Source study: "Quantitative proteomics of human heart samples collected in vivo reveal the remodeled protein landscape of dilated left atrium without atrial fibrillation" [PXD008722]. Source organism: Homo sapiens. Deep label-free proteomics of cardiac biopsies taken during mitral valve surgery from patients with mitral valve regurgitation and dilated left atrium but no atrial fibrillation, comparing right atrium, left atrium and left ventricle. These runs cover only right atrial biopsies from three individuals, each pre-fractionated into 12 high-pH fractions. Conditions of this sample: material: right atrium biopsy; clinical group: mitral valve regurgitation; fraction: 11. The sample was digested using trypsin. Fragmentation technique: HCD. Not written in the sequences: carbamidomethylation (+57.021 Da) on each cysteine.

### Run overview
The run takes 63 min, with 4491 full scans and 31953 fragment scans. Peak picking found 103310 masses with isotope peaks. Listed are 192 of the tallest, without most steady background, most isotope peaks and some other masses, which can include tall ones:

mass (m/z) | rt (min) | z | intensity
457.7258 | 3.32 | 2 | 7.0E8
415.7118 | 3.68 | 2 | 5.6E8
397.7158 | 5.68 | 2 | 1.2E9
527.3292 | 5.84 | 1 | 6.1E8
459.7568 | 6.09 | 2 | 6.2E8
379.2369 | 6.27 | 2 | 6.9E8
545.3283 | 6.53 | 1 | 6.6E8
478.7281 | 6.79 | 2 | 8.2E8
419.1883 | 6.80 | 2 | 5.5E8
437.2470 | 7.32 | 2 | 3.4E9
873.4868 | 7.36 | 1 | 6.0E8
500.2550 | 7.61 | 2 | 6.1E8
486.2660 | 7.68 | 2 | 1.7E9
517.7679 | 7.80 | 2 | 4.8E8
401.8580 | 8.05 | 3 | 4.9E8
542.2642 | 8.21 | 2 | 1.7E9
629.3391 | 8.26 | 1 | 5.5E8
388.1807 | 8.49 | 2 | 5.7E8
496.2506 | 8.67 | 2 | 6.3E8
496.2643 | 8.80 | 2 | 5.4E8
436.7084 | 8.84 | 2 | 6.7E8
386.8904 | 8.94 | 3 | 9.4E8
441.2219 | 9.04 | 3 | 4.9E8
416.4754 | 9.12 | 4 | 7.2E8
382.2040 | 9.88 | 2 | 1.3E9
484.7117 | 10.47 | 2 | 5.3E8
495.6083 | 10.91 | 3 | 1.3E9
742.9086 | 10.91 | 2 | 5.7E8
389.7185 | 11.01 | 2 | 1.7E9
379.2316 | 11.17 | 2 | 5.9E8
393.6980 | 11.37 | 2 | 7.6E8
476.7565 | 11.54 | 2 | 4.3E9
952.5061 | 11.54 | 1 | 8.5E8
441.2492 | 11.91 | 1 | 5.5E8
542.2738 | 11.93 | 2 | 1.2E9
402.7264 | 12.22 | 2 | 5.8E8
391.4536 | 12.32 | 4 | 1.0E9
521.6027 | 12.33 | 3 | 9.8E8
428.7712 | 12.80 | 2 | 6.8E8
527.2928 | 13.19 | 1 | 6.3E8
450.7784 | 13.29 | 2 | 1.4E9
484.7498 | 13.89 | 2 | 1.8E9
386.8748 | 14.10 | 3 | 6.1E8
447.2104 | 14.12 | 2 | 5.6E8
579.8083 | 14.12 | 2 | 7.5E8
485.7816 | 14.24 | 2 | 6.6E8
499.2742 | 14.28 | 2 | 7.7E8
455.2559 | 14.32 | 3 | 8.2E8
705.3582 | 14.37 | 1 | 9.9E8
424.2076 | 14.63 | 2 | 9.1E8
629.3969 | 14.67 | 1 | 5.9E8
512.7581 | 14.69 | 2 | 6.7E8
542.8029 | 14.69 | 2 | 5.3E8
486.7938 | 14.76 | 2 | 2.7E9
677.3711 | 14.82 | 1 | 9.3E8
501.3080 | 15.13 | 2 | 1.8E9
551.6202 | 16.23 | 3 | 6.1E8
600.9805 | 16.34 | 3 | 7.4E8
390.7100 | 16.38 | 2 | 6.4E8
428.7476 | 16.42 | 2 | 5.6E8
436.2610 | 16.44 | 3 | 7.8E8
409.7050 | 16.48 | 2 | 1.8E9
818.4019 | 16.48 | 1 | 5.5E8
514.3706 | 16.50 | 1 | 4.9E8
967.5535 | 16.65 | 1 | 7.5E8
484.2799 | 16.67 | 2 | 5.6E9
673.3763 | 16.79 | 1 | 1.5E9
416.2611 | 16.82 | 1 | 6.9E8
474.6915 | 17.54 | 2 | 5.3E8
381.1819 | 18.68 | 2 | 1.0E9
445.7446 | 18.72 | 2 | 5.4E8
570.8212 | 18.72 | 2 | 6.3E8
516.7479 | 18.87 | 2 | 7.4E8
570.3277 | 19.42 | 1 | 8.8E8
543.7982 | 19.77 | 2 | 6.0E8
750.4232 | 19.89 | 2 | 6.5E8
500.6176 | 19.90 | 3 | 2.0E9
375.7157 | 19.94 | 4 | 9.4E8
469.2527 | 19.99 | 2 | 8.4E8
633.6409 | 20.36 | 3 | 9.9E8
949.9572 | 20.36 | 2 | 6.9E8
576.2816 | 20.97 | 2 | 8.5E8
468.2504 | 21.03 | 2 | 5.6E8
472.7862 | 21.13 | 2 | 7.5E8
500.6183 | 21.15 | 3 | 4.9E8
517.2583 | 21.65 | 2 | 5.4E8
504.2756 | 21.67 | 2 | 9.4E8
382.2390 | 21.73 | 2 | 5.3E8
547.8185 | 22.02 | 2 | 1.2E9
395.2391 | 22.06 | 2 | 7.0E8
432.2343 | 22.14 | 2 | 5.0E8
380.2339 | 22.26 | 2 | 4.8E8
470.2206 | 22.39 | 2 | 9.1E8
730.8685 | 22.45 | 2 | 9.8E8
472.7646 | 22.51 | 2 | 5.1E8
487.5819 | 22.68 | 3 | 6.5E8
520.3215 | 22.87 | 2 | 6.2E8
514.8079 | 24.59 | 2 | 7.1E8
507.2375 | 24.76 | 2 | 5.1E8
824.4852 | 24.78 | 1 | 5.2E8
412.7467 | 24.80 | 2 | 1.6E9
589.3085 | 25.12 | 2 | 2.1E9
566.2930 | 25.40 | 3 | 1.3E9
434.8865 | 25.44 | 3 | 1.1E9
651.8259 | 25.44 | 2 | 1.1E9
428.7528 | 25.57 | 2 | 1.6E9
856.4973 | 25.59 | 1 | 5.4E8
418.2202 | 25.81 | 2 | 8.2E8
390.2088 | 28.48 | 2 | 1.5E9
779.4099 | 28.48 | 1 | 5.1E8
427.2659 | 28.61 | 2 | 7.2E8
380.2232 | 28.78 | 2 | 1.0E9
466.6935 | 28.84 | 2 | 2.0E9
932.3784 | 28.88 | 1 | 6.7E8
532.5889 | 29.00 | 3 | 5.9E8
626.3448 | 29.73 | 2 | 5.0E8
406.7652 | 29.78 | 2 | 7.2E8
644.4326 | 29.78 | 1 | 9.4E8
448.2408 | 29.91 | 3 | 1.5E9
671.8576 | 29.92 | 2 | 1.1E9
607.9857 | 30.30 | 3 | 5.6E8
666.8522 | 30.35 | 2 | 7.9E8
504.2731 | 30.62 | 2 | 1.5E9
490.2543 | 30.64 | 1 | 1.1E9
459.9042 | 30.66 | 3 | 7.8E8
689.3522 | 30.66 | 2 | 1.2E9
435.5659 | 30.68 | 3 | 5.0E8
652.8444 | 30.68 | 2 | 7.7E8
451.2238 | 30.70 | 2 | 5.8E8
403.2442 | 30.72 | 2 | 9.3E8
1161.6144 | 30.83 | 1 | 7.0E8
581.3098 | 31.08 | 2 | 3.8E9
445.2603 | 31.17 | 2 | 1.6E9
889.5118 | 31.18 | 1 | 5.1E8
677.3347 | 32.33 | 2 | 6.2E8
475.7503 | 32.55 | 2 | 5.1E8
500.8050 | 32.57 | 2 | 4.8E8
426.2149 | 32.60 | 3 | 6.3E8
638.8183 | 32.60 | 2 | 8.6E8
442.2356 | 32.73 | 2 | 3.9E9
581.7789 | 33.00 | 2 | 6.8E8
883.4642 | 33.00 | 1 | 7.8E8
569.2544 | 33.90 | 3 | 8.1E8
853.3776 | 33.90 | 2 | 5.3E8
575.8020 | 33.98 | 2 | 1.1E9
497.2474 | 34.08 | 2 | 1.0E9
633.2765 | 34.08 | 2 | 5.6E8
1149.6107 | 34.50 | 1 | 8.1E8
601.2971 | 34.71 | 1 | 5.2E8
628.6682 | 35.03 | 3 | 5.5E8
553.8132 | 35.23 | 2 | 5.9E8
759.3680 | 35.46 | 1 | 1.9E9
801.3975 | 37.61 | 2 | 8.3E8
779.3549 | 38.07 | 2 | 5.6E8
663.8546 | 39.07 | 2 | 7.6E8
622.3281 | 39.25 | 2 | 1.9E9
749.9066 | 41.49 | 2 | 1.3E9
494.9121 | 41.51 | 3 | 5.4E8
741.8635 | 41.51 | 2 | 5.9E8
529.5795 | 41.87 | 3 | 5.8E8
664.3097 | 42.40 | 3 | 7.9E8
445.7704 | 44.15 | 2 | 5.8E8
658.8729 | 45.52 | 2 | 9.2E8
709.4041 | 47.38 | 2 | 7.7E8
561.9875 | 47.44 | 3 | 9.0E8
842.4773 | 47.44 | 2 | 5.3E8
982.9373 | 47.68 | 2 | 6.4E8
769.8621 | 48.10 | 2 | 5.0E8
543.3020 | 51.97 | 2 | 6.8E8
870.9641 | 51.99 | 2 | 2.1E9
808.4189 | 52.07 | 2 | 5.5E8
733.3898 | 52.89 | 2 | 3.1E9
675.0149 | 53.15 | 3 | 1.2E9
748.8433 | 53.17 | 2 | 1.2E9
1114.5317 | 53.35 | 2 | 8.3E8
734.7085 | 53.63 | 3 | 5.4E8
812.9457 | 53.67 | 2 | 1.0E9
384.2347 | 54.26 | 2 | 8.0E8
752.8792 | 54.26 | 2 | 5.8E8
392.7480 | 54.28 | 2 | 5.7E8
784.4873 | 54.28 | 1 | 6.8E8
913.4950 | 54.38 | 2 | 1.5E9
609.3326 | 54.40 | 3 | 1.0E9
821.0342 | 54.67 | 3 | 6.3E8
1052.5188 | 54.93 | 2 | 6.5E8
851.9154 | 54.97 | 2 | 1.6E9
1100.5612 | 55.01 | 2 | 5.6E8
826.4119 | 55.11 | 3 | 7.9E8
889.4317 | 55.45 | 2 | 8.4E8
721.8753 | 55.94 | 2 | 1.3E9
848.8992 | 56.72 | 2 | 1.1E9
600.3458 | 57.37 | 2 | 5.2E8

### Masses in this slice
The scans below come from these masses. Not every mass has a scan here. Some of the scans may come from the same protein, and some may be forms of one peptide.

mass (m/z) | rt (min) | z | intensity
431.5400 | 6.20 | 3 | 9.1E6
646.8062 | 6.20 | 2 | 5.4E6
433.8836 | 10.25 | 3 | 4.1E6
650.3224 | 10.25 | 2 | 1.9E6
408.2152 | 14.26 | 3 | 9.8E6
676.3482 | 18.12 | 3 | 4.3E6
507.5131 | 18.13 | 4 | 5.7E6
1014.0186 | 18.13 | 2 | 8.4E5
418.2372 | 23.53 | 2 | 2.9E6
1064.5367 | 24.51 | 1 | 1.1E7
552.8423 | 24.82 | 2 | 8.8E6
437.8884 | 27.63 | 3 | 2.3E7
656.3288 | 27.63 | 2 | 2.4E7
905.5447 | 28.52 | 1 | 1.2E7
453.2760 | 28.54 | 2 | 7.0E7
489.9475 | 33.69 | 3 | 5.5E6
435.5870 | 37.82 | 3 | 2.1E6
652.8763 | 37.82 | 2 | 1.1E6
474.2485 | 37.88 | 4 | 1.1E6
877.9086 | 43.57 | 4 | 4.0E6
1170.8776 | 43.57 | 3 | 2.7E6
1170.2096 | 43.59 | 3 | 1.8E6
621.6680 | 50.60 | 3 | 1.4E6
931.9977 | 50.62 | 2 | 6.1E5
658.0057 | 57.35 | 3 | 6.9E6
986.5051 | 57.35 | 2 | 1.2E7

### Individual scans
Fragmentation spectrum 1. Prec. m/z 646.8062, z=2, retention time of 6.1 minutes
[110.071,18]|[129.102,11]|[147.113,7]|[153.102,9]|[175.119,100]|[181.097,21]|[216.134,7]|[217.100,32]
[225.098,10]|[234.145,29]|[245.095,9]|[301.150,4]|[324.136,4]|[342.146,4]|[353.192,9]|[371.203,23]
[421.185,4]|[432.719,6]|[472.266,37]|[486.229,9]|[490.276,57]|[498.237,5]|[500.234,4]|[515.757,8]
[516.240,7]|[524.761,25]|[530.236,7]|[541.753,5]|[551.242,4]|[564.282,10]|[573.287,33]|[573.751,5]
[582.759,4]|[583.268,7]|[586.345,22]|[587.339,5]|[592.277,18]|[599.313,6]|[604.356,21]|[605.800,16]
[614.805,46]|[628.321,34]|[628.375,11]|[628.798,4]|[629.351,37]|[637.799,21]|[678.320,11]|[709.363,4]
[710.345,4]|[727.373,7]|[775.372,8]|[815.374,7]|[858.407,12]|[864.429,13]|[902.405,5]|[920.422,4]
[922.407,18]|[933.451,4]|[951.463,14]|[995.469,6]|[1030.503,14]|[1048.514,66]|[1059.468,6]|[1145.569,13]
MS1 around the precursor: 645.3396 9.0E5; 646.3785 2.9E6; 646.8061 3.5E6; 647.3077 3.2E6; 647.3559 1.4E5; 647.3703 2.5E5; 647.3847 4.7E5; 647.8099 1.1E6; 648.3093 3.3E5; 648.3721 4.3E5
Interpretation: M[Oxidation]PPSHQLDHSK - 0.99
Interpreted peaks:
m/z 110.071: imm H
m/z 129.102: y(1)-H2O
m/z 147.113: y(1)
m/z 181.097: b(2)-CH4SO
m/z 216.134: y(2)-H2O
m/z 217.100: a(2)
m/z 225.098: SH internal
m/z 234.145: y(2)
m/z 245.095: b(2)
m/z 324.136: b(3)-H2O
m/z 342.146: b(3)
m/z 353.192: y(3)-H2O
m/z 371.203: y(3)
m/z 432.719: y(7)++
m/z 486.229: y(4)
m/z 515.757: y(9)-H2O++
m/z 524.761: y(9)++
m/z 530.236: b(9)++
m/z 564.282: y(10)-H2O++
m/z 573.287: y(10)++
m/z 573.751: b(10)++
m/z 599.313: y(5)
m/z 614.805: p-CH4SO++
m/z 637.799: p-H2O++
m/z 678.320: PSHQLD internal
m/z 709.363: y(6)-H2O
m/z 710.345: y(6)-NH3
m/z 727.373: y(6)
m/z 858.407: b(8)-CH4SO
m/z 864.429: y(7)
m/z 922.407: b(8)
m/z 933.451: y(8)-H2O
m/z 951.463: y(8)
m/z 995.469: b(9)-CH4SO
m/z 1030.503: y(9)-H2O
m/z 1048.514: y(9)
m/z 1059.468: b(9)
m/z 1145.569: y(10)

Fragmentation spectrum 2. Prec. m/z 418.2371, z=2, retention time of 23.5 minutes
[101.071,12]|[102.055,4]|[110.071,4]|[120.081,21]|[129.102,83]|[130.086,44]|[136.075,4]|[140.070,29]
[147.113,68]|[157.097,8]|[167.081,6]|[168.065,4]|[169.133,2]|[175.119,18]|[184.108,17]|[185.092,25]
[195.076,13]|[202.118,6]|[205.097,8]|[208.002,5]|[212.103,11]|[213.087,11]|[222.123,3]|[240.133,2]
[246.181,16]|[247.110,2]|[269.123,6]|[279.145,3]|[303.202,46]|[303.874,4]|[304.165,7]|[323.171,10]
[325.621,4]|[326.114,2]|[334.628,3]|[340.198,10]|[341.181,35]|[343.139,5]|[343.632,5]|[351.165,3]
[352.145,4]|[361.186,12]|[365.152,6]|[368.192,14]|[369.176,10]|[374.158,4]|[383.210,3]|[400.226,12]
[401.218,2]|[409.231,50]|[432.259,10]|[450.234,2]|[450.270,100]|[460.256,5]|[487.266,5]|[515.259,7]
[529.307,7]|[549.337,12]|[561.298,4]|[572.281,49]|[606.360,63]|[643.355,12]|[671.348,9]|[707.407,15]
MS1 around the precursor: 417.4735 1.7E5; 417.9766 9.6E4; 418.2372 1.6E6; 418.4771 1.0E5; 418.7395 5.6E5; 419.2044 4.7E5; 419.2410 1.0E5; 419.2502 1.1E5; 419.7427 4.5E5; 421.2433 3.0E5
Interpretation: QTGVFGVK - 0.99
Interpreted peaks:
m/z 101.071: a(1)
m/z 120.081: imm F
m/z 129.102: y(1)-H2O
m/z 130.086: y(1)-NH3
m/z 147.113: y(1)
m/z 157.097: GV internal
m/z 202.118: a(2)
m/z 205.097: FG internal
m/z 212.103: b(2)-H2O
m/z 213.087: b(2)-NH3
m/z 246.181: y(2)
m/z 269.123: b(3)-H2O
m/z 303.202: y(3)
m/z 304.165: GVF internal
m/z 361.186: GVFG internal
m/z 368.192: b(4)-H2O
m/z 369.176: b(4)-NH3
m/z 409.231: p-H2O++
m/z 432.259: y(4)-H2O
m/z 450.270: y(4)
m/z 515.259: b(5)-H2O
m/z 549.337: y(5)
m/z 572.281: b(6)-H2O
m/z 606.360: y(6)
m/z 671.348: b(7)-H2O
m/z 707.407: y(7)

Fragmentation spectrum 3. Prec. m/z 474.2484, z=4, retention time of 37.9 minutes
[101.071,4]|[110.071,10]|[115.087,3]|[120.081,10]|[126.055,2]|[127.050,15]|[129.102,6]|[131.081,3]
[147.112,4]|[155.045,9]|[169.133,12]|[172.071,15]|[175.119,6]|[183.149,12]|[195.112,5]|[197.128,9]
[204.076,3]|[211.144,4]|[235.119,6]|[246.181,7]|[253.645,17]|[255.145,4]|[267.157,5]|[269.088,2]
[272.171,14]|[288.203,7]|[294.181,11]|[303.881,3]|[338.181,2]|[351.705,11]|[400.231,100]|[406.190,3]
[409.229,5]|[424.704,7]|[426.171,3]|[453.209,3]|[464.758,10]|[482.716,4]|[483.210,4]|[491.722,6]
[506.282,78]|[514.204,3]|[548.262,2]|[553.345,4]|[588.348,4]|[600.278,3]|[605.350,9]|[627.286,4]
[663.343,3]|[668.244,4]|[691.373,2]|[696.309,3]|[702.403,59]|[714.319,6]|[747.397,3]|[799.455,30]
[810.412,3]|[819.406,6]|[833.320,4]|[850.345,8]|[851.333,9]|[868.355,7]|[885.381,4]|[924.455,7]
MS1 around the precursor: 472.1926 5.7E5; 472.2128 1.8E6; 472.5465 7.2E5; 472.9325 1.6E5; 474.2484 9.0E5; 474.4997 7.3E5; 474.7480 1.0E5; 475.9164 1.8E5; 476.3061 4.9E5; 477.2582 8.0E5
Interpretation: GNNFN[Deamidated]HISPIPPVPHPR - 0.55; alternatively GNN[Deamidated]FNHISPIPPVPHPR - 0.40
The doubt is over which residue is modified.
Interpreted peaks for the leading candidate:
m/z 110.071: imm H
m/z 120.081: imm F
m/z 155.045: b(2)-NH3
m/z 169.133: PV-CO internal
m/z 172.071: b(2)
m/z 175.119: y(1)
m/z 183.149: PI-CO internal
m/z 195.112: PP internal
m/z 197.128: PV internal
m/z 211.144: PI internal
m/z 235.119: PH internal
m/z 253.645: y(4)++
m/z 255.145: y(2)-NH3
m/z 267.157: y(7)+++
m/z 269.088: b(3)-NH3
m/z 272.171: y(2)
m/z 294.181: PPV internal
m/z 338.181: HIS internal
m/z 351.705: y(6)++
m/z 400.231: y(7)++
m/z 409.229: y(3)
m/z 453.209: N[Deamidated]HIS internal
m/z 482.716: b(9)-H2O++
m/z 483.210: b(9)-NH3++
m/z 491.722: b(9)++
m/z 506.282: y(4)
m/z 514.204: NFN[Deamidated]H internal
m/z 548.262: b(10)++
m/z 605.350: y(5)
m/z 668.244: b(6)-NH3
m/z 702.403: y(6)
m/z 799.455: y(7)
m/z 868.355: b(8)-NH3
m/z 885.381: b(8)

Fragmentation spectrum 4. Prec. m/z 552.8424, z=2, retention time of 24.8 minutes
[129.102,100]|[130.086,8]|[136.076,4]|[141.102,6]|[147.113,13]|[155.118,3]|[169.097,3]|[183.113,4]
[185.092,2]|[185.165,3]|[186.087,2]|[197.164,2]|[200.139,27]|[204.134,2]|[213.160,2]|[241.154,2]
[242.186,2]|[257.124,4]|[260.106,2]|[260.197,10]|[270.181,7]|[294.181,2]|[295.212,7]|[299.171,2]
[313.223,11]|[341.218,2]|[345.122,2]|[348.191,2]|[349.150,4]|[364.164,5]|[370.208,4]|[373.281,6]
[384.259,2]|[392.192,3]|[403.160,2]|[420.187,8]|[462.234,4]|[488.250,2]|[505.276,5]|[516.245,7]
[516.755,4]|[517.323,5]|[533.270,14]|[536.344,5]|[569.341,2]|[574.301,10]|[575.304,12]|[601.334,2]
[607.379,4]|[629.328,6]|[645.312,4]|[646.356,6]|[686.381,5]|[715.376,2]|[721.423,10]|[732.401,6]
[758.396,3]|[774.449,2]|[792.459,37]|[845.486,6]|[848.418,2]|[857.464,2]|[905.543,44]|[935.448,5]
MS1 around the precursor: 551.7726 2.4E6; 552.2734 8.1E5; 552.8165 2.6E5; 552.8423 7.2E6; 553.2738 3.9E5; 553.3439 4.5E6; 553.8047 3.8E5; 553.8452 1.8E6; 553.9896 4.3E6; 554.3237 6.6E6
Interpretation: AKIANAYIIK - 0.99
Interpreted peaks:
m/z 129.102: y(1)-H2O
m/z 130.086: y(1)-NH3
m/z 136.076: imm Y
m/z 147.113: y(1)
m/z 183.113: b(2)-NH3
m/z 186.087: AN internal
m/z 200.139: b(2)
m/z 242.186: y(2)-H2O
m/z 257.124: ANA internal
m/z 260.197: y(2)
m/z 295.212: b(3)-H2O
m/z 299.171: IAN internal
m/z 313.223: b(3)
m/z 348.191: AYI internal
m/z 349.150: NAY internal
m/z 370.208: IANA internal
m/z 373.281: y(3)
m/z 384.259: b(4)
m/z 420.187: ANAY internal
m/z 462.234: NAYI internal
m/z 517.323: y(9)++
m/z 536.344: y(4)
m/z 569.341: b(6)
m/z 607.379: y(5)
m/z 715.376: b(7)-NH3
m/z 721.423: y(6)
m/z 732.401: b(7)
m/z 792.459: y(7)
m/z 845.486: b(8)
m/z 905.543: y(8)

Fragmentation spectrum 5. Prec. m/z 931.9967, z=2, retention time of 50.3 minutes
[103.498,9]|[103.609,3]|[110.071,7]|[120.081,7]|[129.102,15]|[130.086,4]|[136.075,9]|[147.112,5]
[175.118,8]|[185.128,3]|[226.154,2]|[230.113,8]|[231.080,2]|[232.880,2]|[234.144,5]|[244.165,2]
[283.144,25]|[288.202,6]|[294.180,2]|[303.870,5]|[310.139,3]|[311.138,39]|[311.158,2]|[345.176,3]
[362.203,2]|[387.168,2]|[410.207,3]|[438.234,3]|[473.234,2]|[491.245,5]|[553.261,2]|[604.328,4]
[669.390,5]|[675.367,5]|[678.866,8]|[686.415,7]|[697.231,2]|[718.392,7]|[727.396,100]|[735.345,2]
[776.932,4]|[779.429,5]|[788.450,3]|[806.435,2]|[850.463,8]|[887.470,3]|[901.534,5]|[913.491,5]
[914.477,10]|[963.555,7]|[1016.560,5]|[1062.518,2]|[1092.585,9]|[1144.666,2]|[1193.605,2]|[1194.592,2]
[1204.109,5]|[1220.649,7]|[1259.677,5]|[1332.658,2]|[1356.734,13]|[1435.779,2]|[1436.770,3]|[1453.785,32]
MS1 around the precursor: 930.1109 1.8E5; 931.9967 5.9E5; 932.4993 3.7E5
Interpretation: YFVPPDKDLLALEQSK - 0.99
Interpreted peaks:
m/z 120.081: imm F
m/z 129.102: y(1)-H2O
m/z 130.086: y(1)-NH3
m/z 136.075: imm Y
m/z 147.112: y(1)
m/z 185.128: LA internal
m/z 234.144: y(2)
m/z 283.144: a(2)
m/z 294.180: VPP internal
m/z 310.139: PPD internal
m/z 311.138: b(2)
m/z 345.176: y(3)-NH3
m/z 362.203: y(3)
m/z 410.207: b(3)
m/z 438.234: PPDK internal
m/z 473.234: y(4)-H2O
m/z 491.245: y(4)
m/z 553.261: PPDKD internal
m/z 604.328: y(5)
m/z 675.367: y(6)
m/z 678.866: y(12)++
m/z 718.392: y(13)-H2O++
m/z 727.396: y(13)++
m/z 776.932: y(14)++
m/z 788.450: y(7)
m/z 850.463: y(15)++
m/z 901.534: y(8)
m/z 1016.560: y(9)
m/z 1356.734: y(12)
m/z 1435.779: y(13)-H2O
m/z 1436.770: y(13)-NH3
m/z 1453.785: y(13)

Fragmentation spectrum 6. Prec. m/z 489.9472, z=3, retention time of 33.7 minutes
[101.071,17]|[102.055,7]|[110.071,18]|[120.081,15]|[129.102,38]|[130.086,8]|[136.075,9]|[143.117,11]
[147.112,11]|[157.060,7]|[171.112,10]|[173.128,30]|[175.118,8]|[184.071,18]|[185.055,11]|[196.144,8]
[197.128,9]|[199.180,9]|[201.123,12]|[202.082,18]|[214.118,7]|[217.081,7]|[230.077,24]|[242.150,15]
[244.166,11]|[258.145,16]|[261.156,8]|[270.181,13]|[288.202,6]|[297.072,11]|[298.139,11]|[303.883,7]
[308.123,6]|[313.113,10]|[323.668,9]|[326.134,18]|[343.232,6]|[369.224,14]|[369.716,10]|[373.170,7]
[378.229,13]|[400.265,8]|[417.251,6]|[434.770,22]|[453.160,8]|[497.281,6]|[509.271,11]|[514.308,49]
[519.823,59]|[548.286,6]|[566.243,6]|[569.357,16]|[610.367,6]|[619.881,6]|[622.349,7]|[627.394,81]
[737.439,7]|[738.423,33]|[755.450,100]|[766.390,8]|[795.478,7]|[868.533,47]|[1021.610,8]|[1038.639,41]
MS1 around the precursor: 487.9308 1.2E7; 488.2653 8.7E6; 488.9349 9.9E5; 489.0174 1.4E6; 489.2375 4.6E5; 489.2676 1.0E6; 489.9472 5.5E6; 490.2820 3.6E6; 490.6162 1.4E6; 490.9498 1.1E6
Interpretation: NN[Deamidated]TVGLIQLNRPK - 0.70; alternatively N[Deamidated]NTVGLIQLNRPK - 0.30
The doubt is over which residue is modified.
Interpreted peaks for the leading candidate:
m/z 101.071: imm Q
m/z 129.102: y(1)-H2O
m/z 130.086: y(1)-NH3
m/z 143.117: GL-CO internal
m/z 147.112: y(1)
m/z 171.112: GL internal
m/z 173.128: TV-CO internal
m/z 201.123: TV internal
m/z 202.082: a(2)
m/z 217.081: N[Deamidated]T internal
m/z 230.077: b(2)
m/z 242.150: IQ internal
m/z 244.166: y(2)
m/z 258.145: TVG internal
m/z 270.181: VGL internal
m/z 313.113: b(3)-H2O
m/z 369.716: y(6)-NH3++
m/z 373.170: N[Deamidated]TVG internal
m/z 378.229: y(6)++
m/z 400.265: y(3)
m/z 434.770: y(7)++
m/z 497.281: y(4)-NH3
m/z 514.308: y(4)
m/z 519.823: y(9)++
m/z 569.357: y(10)++
m/z 610.367: y(5)-NH3
m/z 619.881: y(11)++
m/z 627.394: y(5)
m/z 738.423: y(6)-NH3
m/z 755.450: y(6)
m/z 868.533: y(7)
m/z 1021.610: y(9)-NH3
m/z 1038.639: y(9)

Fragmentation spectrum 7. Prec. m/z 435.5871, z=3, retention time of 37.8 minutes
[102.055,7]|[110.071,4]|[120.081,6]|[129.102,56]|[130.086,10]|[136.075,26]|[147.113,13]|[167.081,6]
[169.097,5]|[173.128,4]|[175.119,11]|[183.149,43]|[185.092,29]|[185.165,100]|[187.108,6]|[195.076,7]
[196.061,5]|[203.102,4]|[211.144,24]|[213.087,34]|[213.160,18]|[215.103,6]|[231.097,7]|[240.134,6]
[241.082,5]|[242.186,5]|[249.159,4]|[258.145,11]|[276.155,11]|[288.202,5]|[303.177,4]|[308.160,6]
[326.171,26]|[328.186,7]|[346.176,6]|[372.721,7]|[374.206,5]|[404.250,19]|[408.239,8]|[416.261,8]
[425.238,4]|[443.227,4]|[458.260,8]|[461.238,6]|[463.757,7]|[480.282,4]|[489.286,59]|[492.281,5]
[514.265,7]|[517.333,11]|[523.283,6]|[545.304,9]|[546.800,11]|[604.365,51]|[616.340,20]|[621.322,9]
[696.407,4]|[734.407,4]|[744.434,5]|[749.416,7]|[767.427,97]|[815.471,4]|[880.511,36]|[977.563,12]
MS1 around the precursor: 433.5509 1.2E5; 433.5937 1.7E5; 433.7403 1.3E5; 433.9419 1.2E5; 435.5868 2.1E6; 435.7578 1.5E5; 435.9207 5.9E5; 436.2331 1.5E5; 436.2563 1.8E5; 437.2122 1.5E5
Interpretation: LVDPLYSIKEK - 0.99
Interpreted peaks:
m/z 102.055: imm E
m/z 129.102: y(1)-H2O
m/z 130.086: y(1)-NH3
m/z 136.075: imm Y
m/z 147.113: y(1)
m/z 183.149: PL-CO internal
m/z 185.092: DP-CO internal
m/z 185.165: a(2)
m/z 187.108: VD-CO internal
m/z 211.144: PL internal
m/z 213.087: DP internal
m/z 213.160: b(2)
m/z 215.103: VD internal
m/z 242.186: IK internal
m/z 258.145: y(2)-H2O
m/z 276.155: y(2)
m/z 326.171: DPL internal
m/z 328.186: b(3)
m/z 374.206: PLY internal
m/z 404.250: y(3)
m/z 425.238: b(4)
m/z 458.260: SIKE internal
m/z 461.238: PLYS internal
m/z 480.282: y(8)-H2O++
m/z 489.286: y(8)++
m/z 492.281: YSIK internal
m/z 517.333: y(4)
m/z 546.800: y(9)++
m/z 604.365: y(5)
m/z 749.416: y(6)-H2O
m/z 767.427: y(6)
m/z 880.511: y(7)
m/z 977.563: y(8)

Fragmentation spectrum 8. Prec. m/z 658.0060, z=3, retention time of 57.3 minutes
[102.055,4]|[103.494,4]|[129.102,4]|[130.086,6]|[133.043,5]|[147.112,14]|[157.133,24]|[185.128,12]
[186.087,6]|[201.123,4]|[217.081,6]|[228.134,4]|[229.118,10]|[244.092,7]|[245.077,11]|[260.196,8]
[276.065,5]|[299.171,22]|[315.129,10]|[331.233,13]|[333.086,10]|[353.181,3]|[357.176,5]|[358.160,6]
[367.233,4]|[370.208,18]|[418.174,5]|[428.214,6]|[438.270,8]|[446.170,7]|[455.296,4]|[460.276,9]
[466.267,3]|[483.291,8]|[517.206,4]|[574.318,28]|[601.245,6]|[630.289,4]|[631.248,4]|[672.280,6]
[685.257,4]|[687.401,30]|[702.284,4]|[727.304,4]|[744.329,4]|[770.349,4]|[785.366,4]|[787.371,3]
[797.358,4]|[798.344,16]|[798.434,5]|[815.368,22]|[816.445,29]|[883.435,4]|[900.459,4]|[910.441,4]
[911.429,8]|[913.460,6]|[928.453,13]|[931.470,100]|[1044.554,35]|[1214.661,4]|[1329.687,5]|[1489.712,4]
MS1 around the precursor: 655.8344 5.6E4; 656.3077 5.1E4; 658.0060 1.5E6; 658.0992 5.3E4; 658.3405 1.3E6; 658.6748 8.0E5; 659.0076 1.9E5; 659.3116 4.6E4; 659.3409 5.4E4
Interpretation: ALNALCDGLIDELNQ[Deamidated]ALK - 0.95
Interpreted peaks:
m/z 102.055: imm E
m/z 129.102: y(1)-H2O
m/z 130.086: y(1)-NH3
m/z 133.043: imm C(cam)
m/z 147.112: y(1)
m/z 157.133: a(2)
m/z 185.128: b(2)
m/z 186.087: NA internal
m/z 201.123: ID-CO internal
m/z 217.081: DE-CO internal
m/z 228.134: LN internal
m/z 229.118: ID internal
m/z 244.092: NQ[Deamidated] internal
m/z 245.077: DE internal
m/z 260.196: y(2)
m/z 276.065: CD internal
m/z 299.171: b(3)
m/z 315.129: NQ[Deamidated]A internal
m/z 331.233: y(3)
m/z 333.086: CDG internal
m/z 353.181: b(4)-NH3
m/z 357.176: ELN internal
m/z 358.160: IDE internal
m/z 370.208: b(4)
m/z 428.214: LNQ[Deamidated]A internal
m/z 446.170: LCDG internal
m/z 455.296: a(5)
m/z 460.276: y(4)
m/z 466.267: b(5)-NH3
m/z 483.291: b(5)
m/z 574.318: y(5)
m/z 687.401: y(6)
m/z 787.371: a(8)
m/z 797.358: b(8)-H2O
m/z 798.344: b(8)-NH3
m/z 798.434: y(7)-H2O
m/z 815.368: b(8)
m/z 816.445: y(7)
m/z 900.459: a(9)
m/z 910.441: b(9)-H2O
m/z 911.429: b(9)-NH3
m/z 913.460: y(8)-H2O
m/z 928.453: b(9)
m/z 931.470: y(8)
m/z 1044.554: y(9)
m/z 1214.661: y(11)
m/z 1329.687: y(12)
m/z 1489.712: y(13)

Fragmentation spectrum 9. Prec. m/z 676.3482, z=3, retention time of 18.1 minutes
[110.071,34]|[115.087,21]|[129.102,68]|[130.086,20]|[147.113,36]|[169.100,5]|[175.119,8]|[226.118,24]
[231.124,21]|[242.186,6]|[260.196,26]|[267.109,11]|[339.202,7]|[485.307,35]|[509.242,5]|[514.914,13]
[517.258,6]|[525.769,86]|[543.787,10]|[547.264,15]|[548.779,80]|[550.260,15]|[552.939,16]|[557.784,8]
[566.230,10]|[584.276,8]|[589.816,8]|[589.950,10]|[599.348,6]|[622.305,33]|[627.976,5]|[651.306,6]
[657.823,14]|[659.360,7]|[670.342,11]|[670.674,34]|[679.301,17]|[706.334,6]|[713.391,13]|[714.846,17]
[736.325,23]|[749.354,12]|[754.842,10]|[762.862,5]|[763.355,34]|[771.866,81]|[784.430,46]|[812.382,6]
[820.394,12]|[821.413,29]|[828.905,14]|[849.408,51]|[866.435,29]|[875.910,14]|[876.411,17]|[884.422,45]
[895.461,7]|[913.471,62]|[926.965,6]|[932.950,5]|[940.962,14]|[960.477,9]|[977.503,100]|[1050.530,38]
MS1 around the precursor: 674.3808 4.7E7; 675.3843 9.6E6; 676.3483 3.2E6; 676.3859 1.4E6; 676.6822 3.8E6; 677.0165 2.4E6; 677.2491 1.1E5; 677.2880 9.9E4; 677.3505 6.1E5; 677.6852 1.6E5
Interpretation: RTYEEGLKHEANNPQLK - 0.99
Interpreted peaks:
m/z 110.071: imm H
m/z 129.102: y(1)-H2O
m/z 130.086: y(1)-NH3
m/z 147.113: y(1)
m/z 226.118: PQ internal
m/z 242.186: y(2)-H2O
m/z 260.196: y(2)
m/z 267.109: HE internal
m/z 339.202: PQL internal
m/z 485.307: y(4)
m/z 517.258: y(9)-NH3++
m/z 525.769: y(9)++
m/z 548.779: b(9)-H2O++
m/z 550.260: b(4)
m/z 557.784: b(9)++
m/z 589.816: y(10)++
m/z 599.348: y(5)
m/z 622.305: b(10)++
m/z 651.306: a(5)
m/z 657.823: b(11)++
m/z 670.342: p-H2O+++
m/z 670.674: p-NH3+++
m/z 679.301: b(5)
m/z 706.334: b(12)-NH3++
m/z 713.391: y(6)
m/z 714.846: b(12)++
m/z 736.325: b(6)
m/z 762.862: b(13)-H2O++
m/z 763.355: b(13)-NH3++
m/z 771.866: b(13)++
m/z 784.430: y(7)
m/z 820.394: b(14)++
m/z 821.413: a(7)
m/z 849.408: b(7)
m/z 875.910: b(15)-NH3++
m/z 876.411: b(15)-NH3++ iso1
m/z 884.422: b(15)++
m/z 895.461: y(8)-H2O
m/z 913.471: y(8)
m/z 926.965: y(16)-H2O++
m/z 940.962: b(16)++
m/z 960.477: b(8)-NH3
m/z 977.503: b(8)
m/z 1050.530: y(9)

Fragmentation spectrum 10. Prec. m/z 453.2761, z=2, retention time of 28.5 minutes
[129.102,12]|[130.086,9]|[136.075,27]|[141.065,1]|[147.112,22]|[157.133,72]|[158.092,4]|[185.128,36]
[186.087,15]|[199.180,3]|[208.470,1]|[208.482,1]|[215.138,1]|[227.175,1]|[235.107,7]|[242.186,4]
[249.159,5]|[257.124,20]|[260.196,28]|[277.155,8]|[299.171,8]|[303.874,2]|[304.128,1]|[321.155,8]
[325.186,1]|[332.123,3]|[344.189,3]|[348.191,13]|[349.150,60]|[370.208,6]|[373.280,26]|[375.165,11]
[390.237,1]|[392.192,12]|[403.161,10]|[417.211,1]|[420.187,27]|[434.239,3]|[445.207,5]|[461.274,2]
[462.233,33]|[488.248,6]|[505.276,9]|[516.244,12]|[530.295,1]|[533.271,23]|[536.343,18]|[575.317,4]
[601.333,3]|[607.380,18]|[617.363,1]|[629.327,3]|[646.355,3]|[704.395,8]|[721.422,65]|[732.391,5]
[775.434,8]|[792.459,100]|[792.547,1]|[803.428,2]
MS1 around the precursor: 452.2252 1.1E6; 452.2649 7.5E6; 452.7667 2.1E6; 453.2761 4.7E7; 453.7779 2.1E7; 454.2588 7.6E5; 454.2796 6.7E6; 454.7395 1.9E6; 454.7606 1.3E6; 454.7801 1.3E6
Compared with scan 4, the neutral mass is about 199.13 Da lighter. Shared peaks include that scan's y(1), y(2), y(3), y(4), y(5), y(6) and y(7). Shifted by that mass: scan 4's b(4) to 185.128 (b(2) here), b(6) to 370.208 (b(4) here), b(7) to 533.271 (b(5) here), b(8) to 646.355 (b(6) here).
Interpretation: IANAYIIK - 0.99
Interpreted peaks:
m/z 129.102: y(1)-H2O
m/z 130.086: y(1)-NH3
m/z 136.075: imm Y
m/z 147.112: y(1)
m/z 157.133: a(2)
m/z 158.092: AN-CO internal
m/z 185.128: b(2)
m/z 186.087: AN internal
m/z 199.180: II-CO internal
m/z 227.175: II internal
m/z 235.107: AY internal
m/z 242.186: y(2)-H2O
m/z 249.159: YI-CO internal
m/z 257.124: ANA internal
m/z 260.196: y(2)
m/z 277.155: YI internal
m/z 299.171: b(3)
m/z 348.191: AYI internal
m/z 349.150: NAY internal
m/z 370.208: b(4)
m/z 373.280: y(3)
m/z 390.237: YII internal
m/z 420.187: ANAY internal
m/z 461.274: AYII internal
m/z 462.233: NAYI internal
m/z 505.276: a(5)
m/z 516.244: b(5)-NH3
m/z 533.271: b(5)
m/z 536.343: y(4)
m/z 607.380: y(5)
m/z 629.327: b(6)-NH3
m/z 646.355: b(6)
m/z 704.395: y(6)-NH3
m/z 721.422: y(6)
m/z 775.434: y(7)-NH3
m/z 792.459: y(7)

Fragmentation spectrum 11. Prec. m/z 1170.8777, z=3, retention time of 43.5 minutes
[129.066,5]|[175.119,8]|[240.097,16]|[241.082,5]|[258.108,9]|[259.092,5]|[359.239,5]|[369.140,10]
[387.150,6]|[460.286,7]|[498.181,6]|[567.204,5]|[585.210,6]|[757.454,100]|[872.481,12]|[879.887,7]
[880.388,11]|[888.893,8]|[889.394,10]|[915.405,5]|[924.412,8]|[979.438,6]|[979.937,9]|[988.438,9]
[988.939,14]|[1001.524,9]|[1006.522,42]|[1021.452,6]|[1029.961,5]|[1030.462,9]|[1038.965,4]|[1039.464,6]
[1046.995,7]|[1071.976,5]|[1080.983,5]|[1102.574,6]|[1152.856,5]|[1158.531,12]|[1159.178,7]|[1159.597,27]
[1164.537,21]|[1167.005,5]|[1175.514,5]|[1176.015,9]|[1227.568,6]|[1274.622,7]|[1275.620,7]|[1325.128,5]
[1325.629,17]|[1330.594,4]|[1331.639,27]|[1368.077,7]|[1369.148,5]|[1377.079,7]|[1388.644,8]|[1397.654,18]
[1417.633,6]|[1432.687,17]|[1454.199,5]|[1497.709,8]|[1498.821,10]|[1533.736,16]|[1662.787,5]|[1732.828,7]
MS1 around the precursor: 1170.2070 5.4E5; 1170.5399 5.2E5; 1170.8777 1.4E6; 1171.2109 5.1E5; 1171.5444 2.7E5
Interpretation: EQEESLGSPVHHSPFDAQTTGDGTEDPSLTALR isolated at M+2 - 0.70; alternatively EQEESLGSPVHHSPFDAQ[Deamidated]TTGDGTEDPSLTALR isolated at M+1 - 0.30
The extra dalton could be deamidation or an isotope peak.
Interpreted peaks for the leading candidate:
m/z 175.119: y(1)
m/z 240.097: b(2)-H2O
m/z 241.082: b(2)-NH3
m/z 258.108: b(2)
m/z 259.092: EE internal
m/z 359.239: y(3)
m/z 369.140: b(3)-H2O
m/z 387.150: b(3)
m/z 460.286: y(4)
m/z 498.181: b(4)-H2O
m/z 585.210: b(5)-H2O
m/z 757.454: y(7)
m/z 872.481: y(8)
m/z 879.887: b(16)-H2O++
m/z 880.388: b(16)-NH3++
m/z 888.893: b(16)++
m/z 889.394: b(16)++ iso1
m/z 915.405: b(17)-H2O++
m/z 924.412: b(17)++
m/z 979.438: b(18)-H2O++
m/z 979.937: b(18)-H2O++ iso1
m/z 988.438: b(18)++
m/z 988.939: b(18)++ iso1
m/z 1001.524: y(9)
m/z 1029.961: b(19)-H2O++
m/z 1030.462: b(19)-H2O++ iso1
m/z 1038.965: b(19)++
m/z 1039.464: b(10)-NH3
m/z 1080.983: b(20)-NH3++
m/z 1102.574: y(10)
m/z 1158.531: y(22)++
m/z 1159.597: y(11)
m/z 1164.537: p-NH3+++
m/z 1167.005: b(22)-NH3++
m/z 1175.514: b(22)++
m/z 1176.015: b(22)++ iso1
m/z 1274.622: y(12)
m/z 1275.620: y(12) iso1
m/z 1325.128: y(25)++
m/z 1325.629: y(25)++ iso1
m/z 1330.594: b(12)
m/z 1331.639: y(13)
m/z 1368.077: b(26)-NH3++
m/z 1388.644: y(27)-NH3++
m/z 1417.633: b(13)
m/z 1432.687: y(14)
m/z 1533.736: y(15)
m/z 1732.828: y(17)

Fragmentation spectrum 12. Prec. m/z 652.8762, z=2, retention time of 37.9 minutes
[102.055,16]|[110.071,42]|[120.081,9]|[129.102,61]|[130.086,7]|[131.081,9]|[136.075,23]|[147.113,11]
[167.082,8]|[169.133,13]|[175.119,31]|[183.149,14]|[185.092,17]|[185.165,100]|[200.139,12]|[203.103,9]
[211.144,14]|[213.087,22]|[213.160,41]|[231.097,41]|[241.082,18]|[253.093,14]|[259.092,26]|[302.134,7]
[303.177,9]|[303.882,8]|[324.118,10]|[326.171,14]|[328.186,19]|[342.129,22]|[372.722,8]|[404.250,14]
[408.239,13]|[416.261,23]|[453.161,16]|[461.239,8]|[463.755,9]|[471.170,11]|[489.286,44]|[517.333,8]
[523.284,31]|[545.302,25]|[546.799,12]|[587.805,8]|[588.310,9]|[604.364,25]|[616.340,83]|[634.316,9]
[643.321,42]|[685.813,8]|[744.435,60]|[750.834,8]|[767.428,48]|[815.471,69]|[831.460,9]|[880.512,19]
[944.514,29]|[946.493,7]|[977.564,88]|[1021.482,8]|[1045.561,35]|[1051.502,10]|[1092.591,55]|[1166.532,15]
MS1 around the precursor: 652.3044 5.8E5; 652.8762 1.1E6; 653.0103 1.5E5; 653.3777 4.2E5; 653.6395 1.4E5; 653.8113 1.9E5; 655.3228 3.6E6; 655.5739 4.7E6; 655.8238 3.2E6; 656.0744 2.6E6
The same neutral mass as scan 7, at another charge and at about the same time. Shared peaks include scan 7's y(3), y(4), y(5), y(6), y(7), y(8), y(8)++ and y(9)++.
Interpretation: LVDPLYSIKEK - 0.99
Interpreted peaks:
m/z 102.055: imm E
m/z 129.102: y(1)-H2O
m/z 130.086: y(1)-NH3
m/z 136.075: imm Y
m/z 147.113: y(1)
m/z 185.165: a(2)
m/z 213.160: b(2)
m/z 326.171: DPL internal
m/z 328.186: b(3)
m/z 404.250: y(3)
m/z 461.239: PLYS internal
m/z 489.286: y(8)++
m/z 517.333: y(4)
m/z 546.799: y(9)++
m/z 604.364: y(5)
m/z 767.428: y(6)
m/z 880.512: y(7)
m/z 977.564: y(8)
m/z 1092.591: y(9)

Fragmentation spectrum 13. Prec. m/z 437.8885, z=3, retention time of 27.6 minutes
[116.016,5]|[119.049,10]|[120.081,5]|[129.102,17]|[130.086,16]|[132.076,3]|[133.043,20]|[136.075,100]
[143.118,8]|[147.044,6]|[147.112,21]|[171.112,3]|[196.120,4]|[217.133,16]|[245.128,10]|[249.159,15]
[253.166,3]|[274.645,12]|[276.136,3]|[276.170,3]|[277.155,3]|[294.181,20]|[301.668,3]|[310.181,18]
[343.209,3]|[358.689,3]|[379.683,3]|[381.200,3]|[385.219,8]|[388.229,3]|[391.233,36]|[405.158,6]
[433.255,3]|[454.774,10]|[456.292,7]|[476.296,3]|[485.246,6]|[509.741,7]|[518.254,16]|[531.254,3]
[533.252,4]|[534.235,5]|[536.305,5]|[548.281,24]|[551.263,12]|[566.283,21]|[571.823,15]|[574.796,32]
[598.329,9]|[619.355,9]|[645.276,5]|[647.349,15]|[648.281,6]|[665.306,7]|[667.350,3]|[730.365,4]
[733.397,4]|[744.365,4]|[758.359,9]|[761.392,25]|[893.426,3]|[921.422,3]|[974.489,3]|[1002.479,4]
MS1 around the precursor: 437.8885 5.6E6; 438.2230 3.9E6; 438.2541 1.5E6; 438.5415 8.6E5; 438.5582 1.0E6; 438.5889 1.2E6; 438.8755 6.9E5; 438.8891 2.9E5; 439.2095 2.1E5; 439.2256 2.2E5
Interpretation: YLRDVNCPFK - 0.99
Interpreted peaks:
m/z 120.081: imm F
m/z 129.102: y(1)-H2O
m/z 130.086: y(1)-NH3
m/z 133.043: imm C(cam)
m/z 136.075: imm Y
m/z 147.112: y(1)
m/z 196.120: y(3)++
m/z 217.133: b(3)++
m/z 245.128: PF internal
m/z 249.159: a(2)
m/z 274.645: b(4)++
m/z 276.136: y(4)++
m/z 276.170: y(2)-H2O
m/z 277.155: b(2)
m/z 294.181: y(2)
m/z 381.200: b(6)++
m/z 385.219: LRD internal
m/z 391.233: y(3)
m/z 405.158: CPF internal
m/z 433.255: b(3)
m/z 485.246: RDVN internal
m/z 509.741: b(8)++
m/z 518.254: y(8)++
m/z 531.254: b(4)-NH3
m/z 533.252: y(4)-H2O
m/z 534.235: y(4)-NH3
m/z 548.281: b(4)
m/z 551.263: y(4)
m/z 566.283: y(9)-NH3++
m/z 574.796: y(9)++
m/z 619.355: a(5)
m/z 647.349: b(5)
m/z 648.281: y(5)-NH3
m/z 665.306: y(5)
m/z 733.397: a(6)
m/z 744.365: b(6)-NH3
m/z 761.392: b(6)
m/z 893.426: a(7)
m/z 921.422: b(7)

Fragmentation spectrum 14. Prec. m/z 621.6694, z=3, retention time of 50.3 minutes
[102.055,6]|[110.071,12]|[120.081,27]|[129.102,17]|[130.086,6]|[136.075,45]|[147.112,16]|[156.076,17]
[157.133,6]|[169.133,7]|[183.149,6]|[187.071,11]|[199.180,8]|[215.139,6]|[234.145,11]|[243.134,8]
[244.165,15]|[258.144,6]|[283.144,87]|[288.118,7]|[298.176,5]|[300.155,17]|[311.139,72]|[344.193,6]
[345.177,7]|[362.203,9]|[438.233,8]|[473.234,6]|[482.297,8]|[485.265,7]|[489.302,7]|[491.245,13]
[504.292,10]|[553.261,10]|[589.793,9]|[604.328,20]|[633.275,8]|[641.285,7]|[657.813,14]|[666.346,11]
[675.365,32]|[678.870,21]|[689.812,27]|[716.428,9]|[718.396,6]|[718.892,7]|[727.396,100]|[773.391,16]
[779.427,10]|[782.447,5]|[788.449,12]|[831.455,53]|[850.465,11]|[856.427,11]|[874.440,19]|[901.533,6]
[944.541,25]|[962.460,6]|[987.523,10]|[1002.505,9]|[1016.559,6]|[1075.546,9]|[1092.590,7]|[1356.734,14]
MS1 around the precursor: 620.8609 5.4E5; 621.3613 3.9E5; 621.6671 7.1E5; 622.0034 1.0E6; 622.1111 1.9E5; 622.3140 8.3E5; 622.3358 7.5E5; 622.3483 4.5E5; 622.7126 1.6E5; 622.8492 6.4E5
Same neutral mass as scan 5, in a different charge state and at about the same time. Shared peaks include that scan's y(6), y(7), y(8), y(9), y(12), y(12)++, y(13)++ and y(15)++.
Interpretation: YFVPPDKDLLALEQSK - 0.99
Interpreted peaks:
m/z 102.055: imm E
m/z 120.081: imm F
m/z 129.102: y(1)-H2O
m/z 130.086: y(1)-NH3
m/z 136.075: imm Y
m/z 147.112: y(1)
m/z 215.139: LE-CO internal
m/z 234.145: y(2)
m/z 243.134: LE internal
m/z 283.144: a(2)
m/z 311.139: b(2)
m/z 344.193: y(3)-H2O
m/z 345.177: y(3)-NH3
m/z 362.203: y(3)
m/z 438.233: PPDK internal
m/z 473.234: y(4)-H2O
m/z 485.265: y(13)+++
m/z 491.245: y(4)
m/z 553.261: PPDKD internal
m/z 604.328: y(5)
m/z 666.346: PPDKDL internal
m/z 675.365: y(6)
m/z 678.870: y(12)++
m/z 718.396: y(13)-H2O++
m/z 718.892: y(13)-H2O++ iso1
m/z 727.396: y(13)++
m/z 788.449: y(7)
m/z 850.465: y(15)++
m/z 901.533: y(8)
m/z 962.460: b(8)
m/z 1016.559: y(9)
m/z 1075.546: b(9)
m/z 1356.734: y(12)

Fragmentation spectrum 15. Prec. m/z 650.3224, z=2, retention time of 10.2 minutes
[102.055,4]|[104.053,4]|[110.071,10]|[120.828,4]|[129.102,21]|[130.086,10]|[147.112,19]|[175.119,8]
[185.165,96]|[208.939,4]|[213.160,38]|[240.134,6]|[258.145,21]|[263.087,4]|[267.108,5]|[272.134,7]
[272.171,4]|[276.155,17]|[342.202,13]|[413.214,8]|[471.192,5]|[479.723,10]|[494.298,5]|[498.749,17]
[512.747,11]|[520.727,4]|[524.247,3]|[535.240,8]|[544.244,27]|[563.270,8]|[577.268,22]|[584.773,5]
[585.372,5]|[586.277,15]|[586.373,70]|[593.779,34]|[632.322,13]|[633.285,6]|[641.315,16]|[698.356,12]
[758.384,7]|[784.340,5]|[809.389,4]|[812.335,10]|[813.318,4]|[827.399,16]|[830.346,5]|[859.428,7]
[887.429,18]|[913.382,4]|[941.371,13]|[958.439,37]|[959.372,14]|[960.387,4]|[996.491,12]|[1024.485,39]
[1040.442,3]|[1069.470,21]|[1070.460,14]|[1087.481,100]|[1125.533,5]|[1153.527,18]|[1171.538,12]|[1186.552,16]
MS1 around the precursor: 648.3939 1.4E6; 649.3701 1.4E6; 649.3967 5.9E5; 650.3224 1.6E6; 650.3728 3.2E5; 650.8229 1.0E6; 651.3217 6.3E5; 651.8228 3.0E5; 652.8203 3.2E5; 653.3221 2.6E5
Interpretation: LVEMEREHEK - 0.99
Interpreted peaks:
m/z 102.055: imm E
m/z 104.053: imm M
m/z 110.071: imm H
m/z 129.102: y(1)-H2O
m/z 130.086: y(1)-NH3
m/z 147.112: y(1)
m/z 185.165: a(2)
m/z 213.160: b(2)
m/z 258.145: y(2)-H2O
m/z 267.108: EH internal
m/z 276.155: y(2)
m/z 342.202: b(3)
m/z 413.214: y(3)
m/z 479.723: y(7)++
m/z 512.747: b(8)++
m/z 524.247: y(4)-H2O
m/z 535.240: y(8)-H2O++
m/z 544.244: y(8)++
m/z 577.268: b(9)++
m/z 584.773: y(9)-H2O++
m/z 593.779: y(9)++
m/z 641.315: p-H2O++
m/z 698.356: y(5)
m/z 758.384: b(6)
m/z 809.389: y(6)-H2O
m/z 827.399: y(6)
m/z 859.428: a(7)
m/z 887.429: b(7)
m/z 958.439: y(7)
m/z 996.491: a(8)
m/z 1024.485: b(8)
m/z 1069.470: y(8)-H2O
m/z 1070.460: y(8)-NH3
m/z 1087.481: y(8)
m/z 1125.533: a(9)
m/z 1153.527: b(9)
m/z 1186.552: y(9)

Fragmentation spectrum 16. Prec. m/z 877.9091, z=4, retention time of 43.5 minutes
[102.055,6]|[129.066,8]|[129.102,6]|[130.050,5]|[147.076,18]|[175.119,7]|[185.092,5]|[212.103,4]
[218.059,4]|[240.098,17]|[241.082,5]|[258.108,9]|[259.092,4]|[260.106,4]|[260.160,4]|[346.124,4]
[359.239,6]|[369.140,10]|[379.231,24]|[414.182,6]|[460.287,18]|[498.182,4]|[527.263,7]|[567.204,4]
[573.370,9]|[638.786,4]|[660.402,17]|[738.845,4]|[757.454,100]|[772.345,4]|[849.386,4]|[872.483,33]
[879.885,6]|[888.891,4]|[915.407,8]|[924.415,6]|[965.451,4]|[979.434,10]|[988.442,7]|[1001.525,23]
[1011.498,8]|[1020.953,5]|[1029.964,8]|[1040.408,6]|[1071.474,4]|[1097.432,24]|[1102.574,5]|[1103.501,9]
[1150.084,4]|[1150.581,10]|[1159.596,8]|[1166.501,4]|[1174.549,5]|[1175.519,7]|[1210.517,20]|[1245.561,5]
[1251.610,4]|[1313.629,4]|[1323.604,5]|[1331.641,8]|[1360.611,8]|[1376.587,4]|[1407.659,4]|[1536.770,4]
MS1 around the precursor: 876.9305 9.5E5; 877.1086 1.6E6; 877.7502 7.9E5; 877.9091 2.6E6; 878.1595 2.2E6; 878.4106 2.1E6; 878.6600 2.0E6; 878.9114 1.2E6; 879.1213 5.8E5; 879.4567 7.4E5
Interpretation: EQEESLGSPVHHSPFDAQTTGDGTEDPSLTALR - 0.90
Interpreted peaks:
m/z 102.055: a(1)
m/z 175.119: y(1)
m/z 185.092: SP internal
m/z 240.098: b(2)-H2O
m/z 241.082: b(2)-NH3
m/z 258.108: b(2)
m/z 259.092: EE internal
m/z 346.124: EES internal
m/z 359.239: y(3)
m/z 369.140: b(3)-H2O
m/z 379.231: y(7)++
m/z 460.287: y(4)
m/z 498.182: b(4)-H2O
m/z 573.370: y(5)
m/z 660.402: y(6)
m/z 757.454: y(7)
m/z 872.483: y(8)
m/z 879.885: b(16)-H2O++
m/z 888.891: b(16)++
m/z 915.407: b(17)-H2O++
m/z 924.415: b(17)++
m/z 988.442: b(18)++
m/z 1001.525: y(9)
m/z 1029.964: b(19)-H2O++
m/z 1102.574: y(10)
m/z 1159.596: y(11)
m/z 1166.501: b(22)-H2O++
m/z 1175.519: b(22)++
m/z 1313.629: y(13)-H2O
m/z 1331.641: y(13)
m/z 1376.587: b(26)++

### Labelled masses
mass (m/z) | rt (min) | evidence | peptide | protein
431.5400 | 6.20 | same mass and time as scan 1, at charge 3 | M[Oxidation]PPSHQLDHSK | ARHGAP1
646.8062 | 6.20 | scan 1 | M[Oxidation]PPSHQLDHSK | ARHGAP1
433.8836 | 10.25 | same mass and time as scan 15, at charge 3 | LVEMEREHEK | UACA
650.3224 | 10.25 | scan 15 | LVEMEREHEK | UACA
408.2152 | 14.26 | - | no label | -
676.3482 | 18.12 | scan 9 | RTYEEGLKHEANNPQLK | STIP1
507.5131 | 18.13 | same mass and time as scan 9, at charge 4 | RTYEEGLKHEANNPQLK | STIP1
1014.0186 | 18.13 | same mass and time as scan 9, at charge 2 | RTYEEGLKHEANNPQLK | STIP1
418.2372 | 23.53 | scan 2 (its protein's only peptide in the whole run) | QTGVFGVK | ABR (or a close relative) (rests on one peptide)
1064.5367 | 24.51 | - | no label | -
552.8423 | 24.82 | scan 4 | AKIANAYIIK | RMDN1
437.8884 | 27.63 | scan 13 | YLRDVNCPFK | RTRAF
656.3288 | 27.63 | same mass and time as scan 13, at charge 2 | YLRDVNCPFK | RTRAF
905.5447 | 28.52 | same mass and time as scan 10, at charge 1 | IANAYIIK | RMDN1
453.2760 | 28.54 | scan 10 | IANAYIIK | RMDN1
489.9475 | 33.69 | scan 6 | NN[Deamidated]TVGLIQLNRPK (site uncertain) | ECHS1
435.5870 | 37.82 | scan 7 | LVDPLYSIKEK | GNPDA1
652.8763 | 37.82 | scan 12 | LVDPLYSIKEK | GNPDA1
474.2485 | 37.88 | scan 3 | GNNFN[Deamidated]HISPIPPVPHPR (site uncertain) | PALMD
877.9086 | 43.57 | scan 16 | EQEESLGSPVHHSPFDAQTTGDGTEDPSLTALR | PALMD
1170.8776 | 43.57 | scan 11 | EQEESLGSPVHHSPFDAQTTGDGTEDPSLTALR isolated at M+2 (uncertain) | PALMD
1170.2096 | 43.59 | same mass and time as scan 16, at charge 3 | EQEESLGSPVHHSPFDAQTTGDGTEDPSLTALR | PALMD
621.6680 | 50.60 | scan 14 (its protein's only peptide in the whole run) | YFVPPDKDLLALEQSK | PDPR (rests on one peptide)
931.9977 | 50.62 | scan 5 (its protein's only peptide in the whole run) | YFVPPDKDLLALEQSK | PDPR (rests on one peptide)
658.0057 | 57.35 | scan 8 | ALNALCDGLIDELNQ[Deamidated]ALK | ECHS1
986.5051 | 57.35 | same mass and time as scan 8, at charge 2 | ALNALCDGLIDELNQ[Deamidated]ALK | ECHS1

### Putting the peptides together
- Scans 3, 11 and 16: 2 peptides of Palmdelphin (PALMD, Q9NP74). These scans cover residues 314-330 and 508-540 of its 551 residues.
- Scans 4 and 10: 2 peptides of Regulator of microtubule dynamics protein 1 (RMDN1, Q96DB5). These scans cover residues 182-191 of its 314 residues.
- Scans 6 and 8: 2 peptides of Enoyl-CoA hydratase, mitochondrial (ECHS1, P30084). These scans cover residues 44-74 of its 290 residues.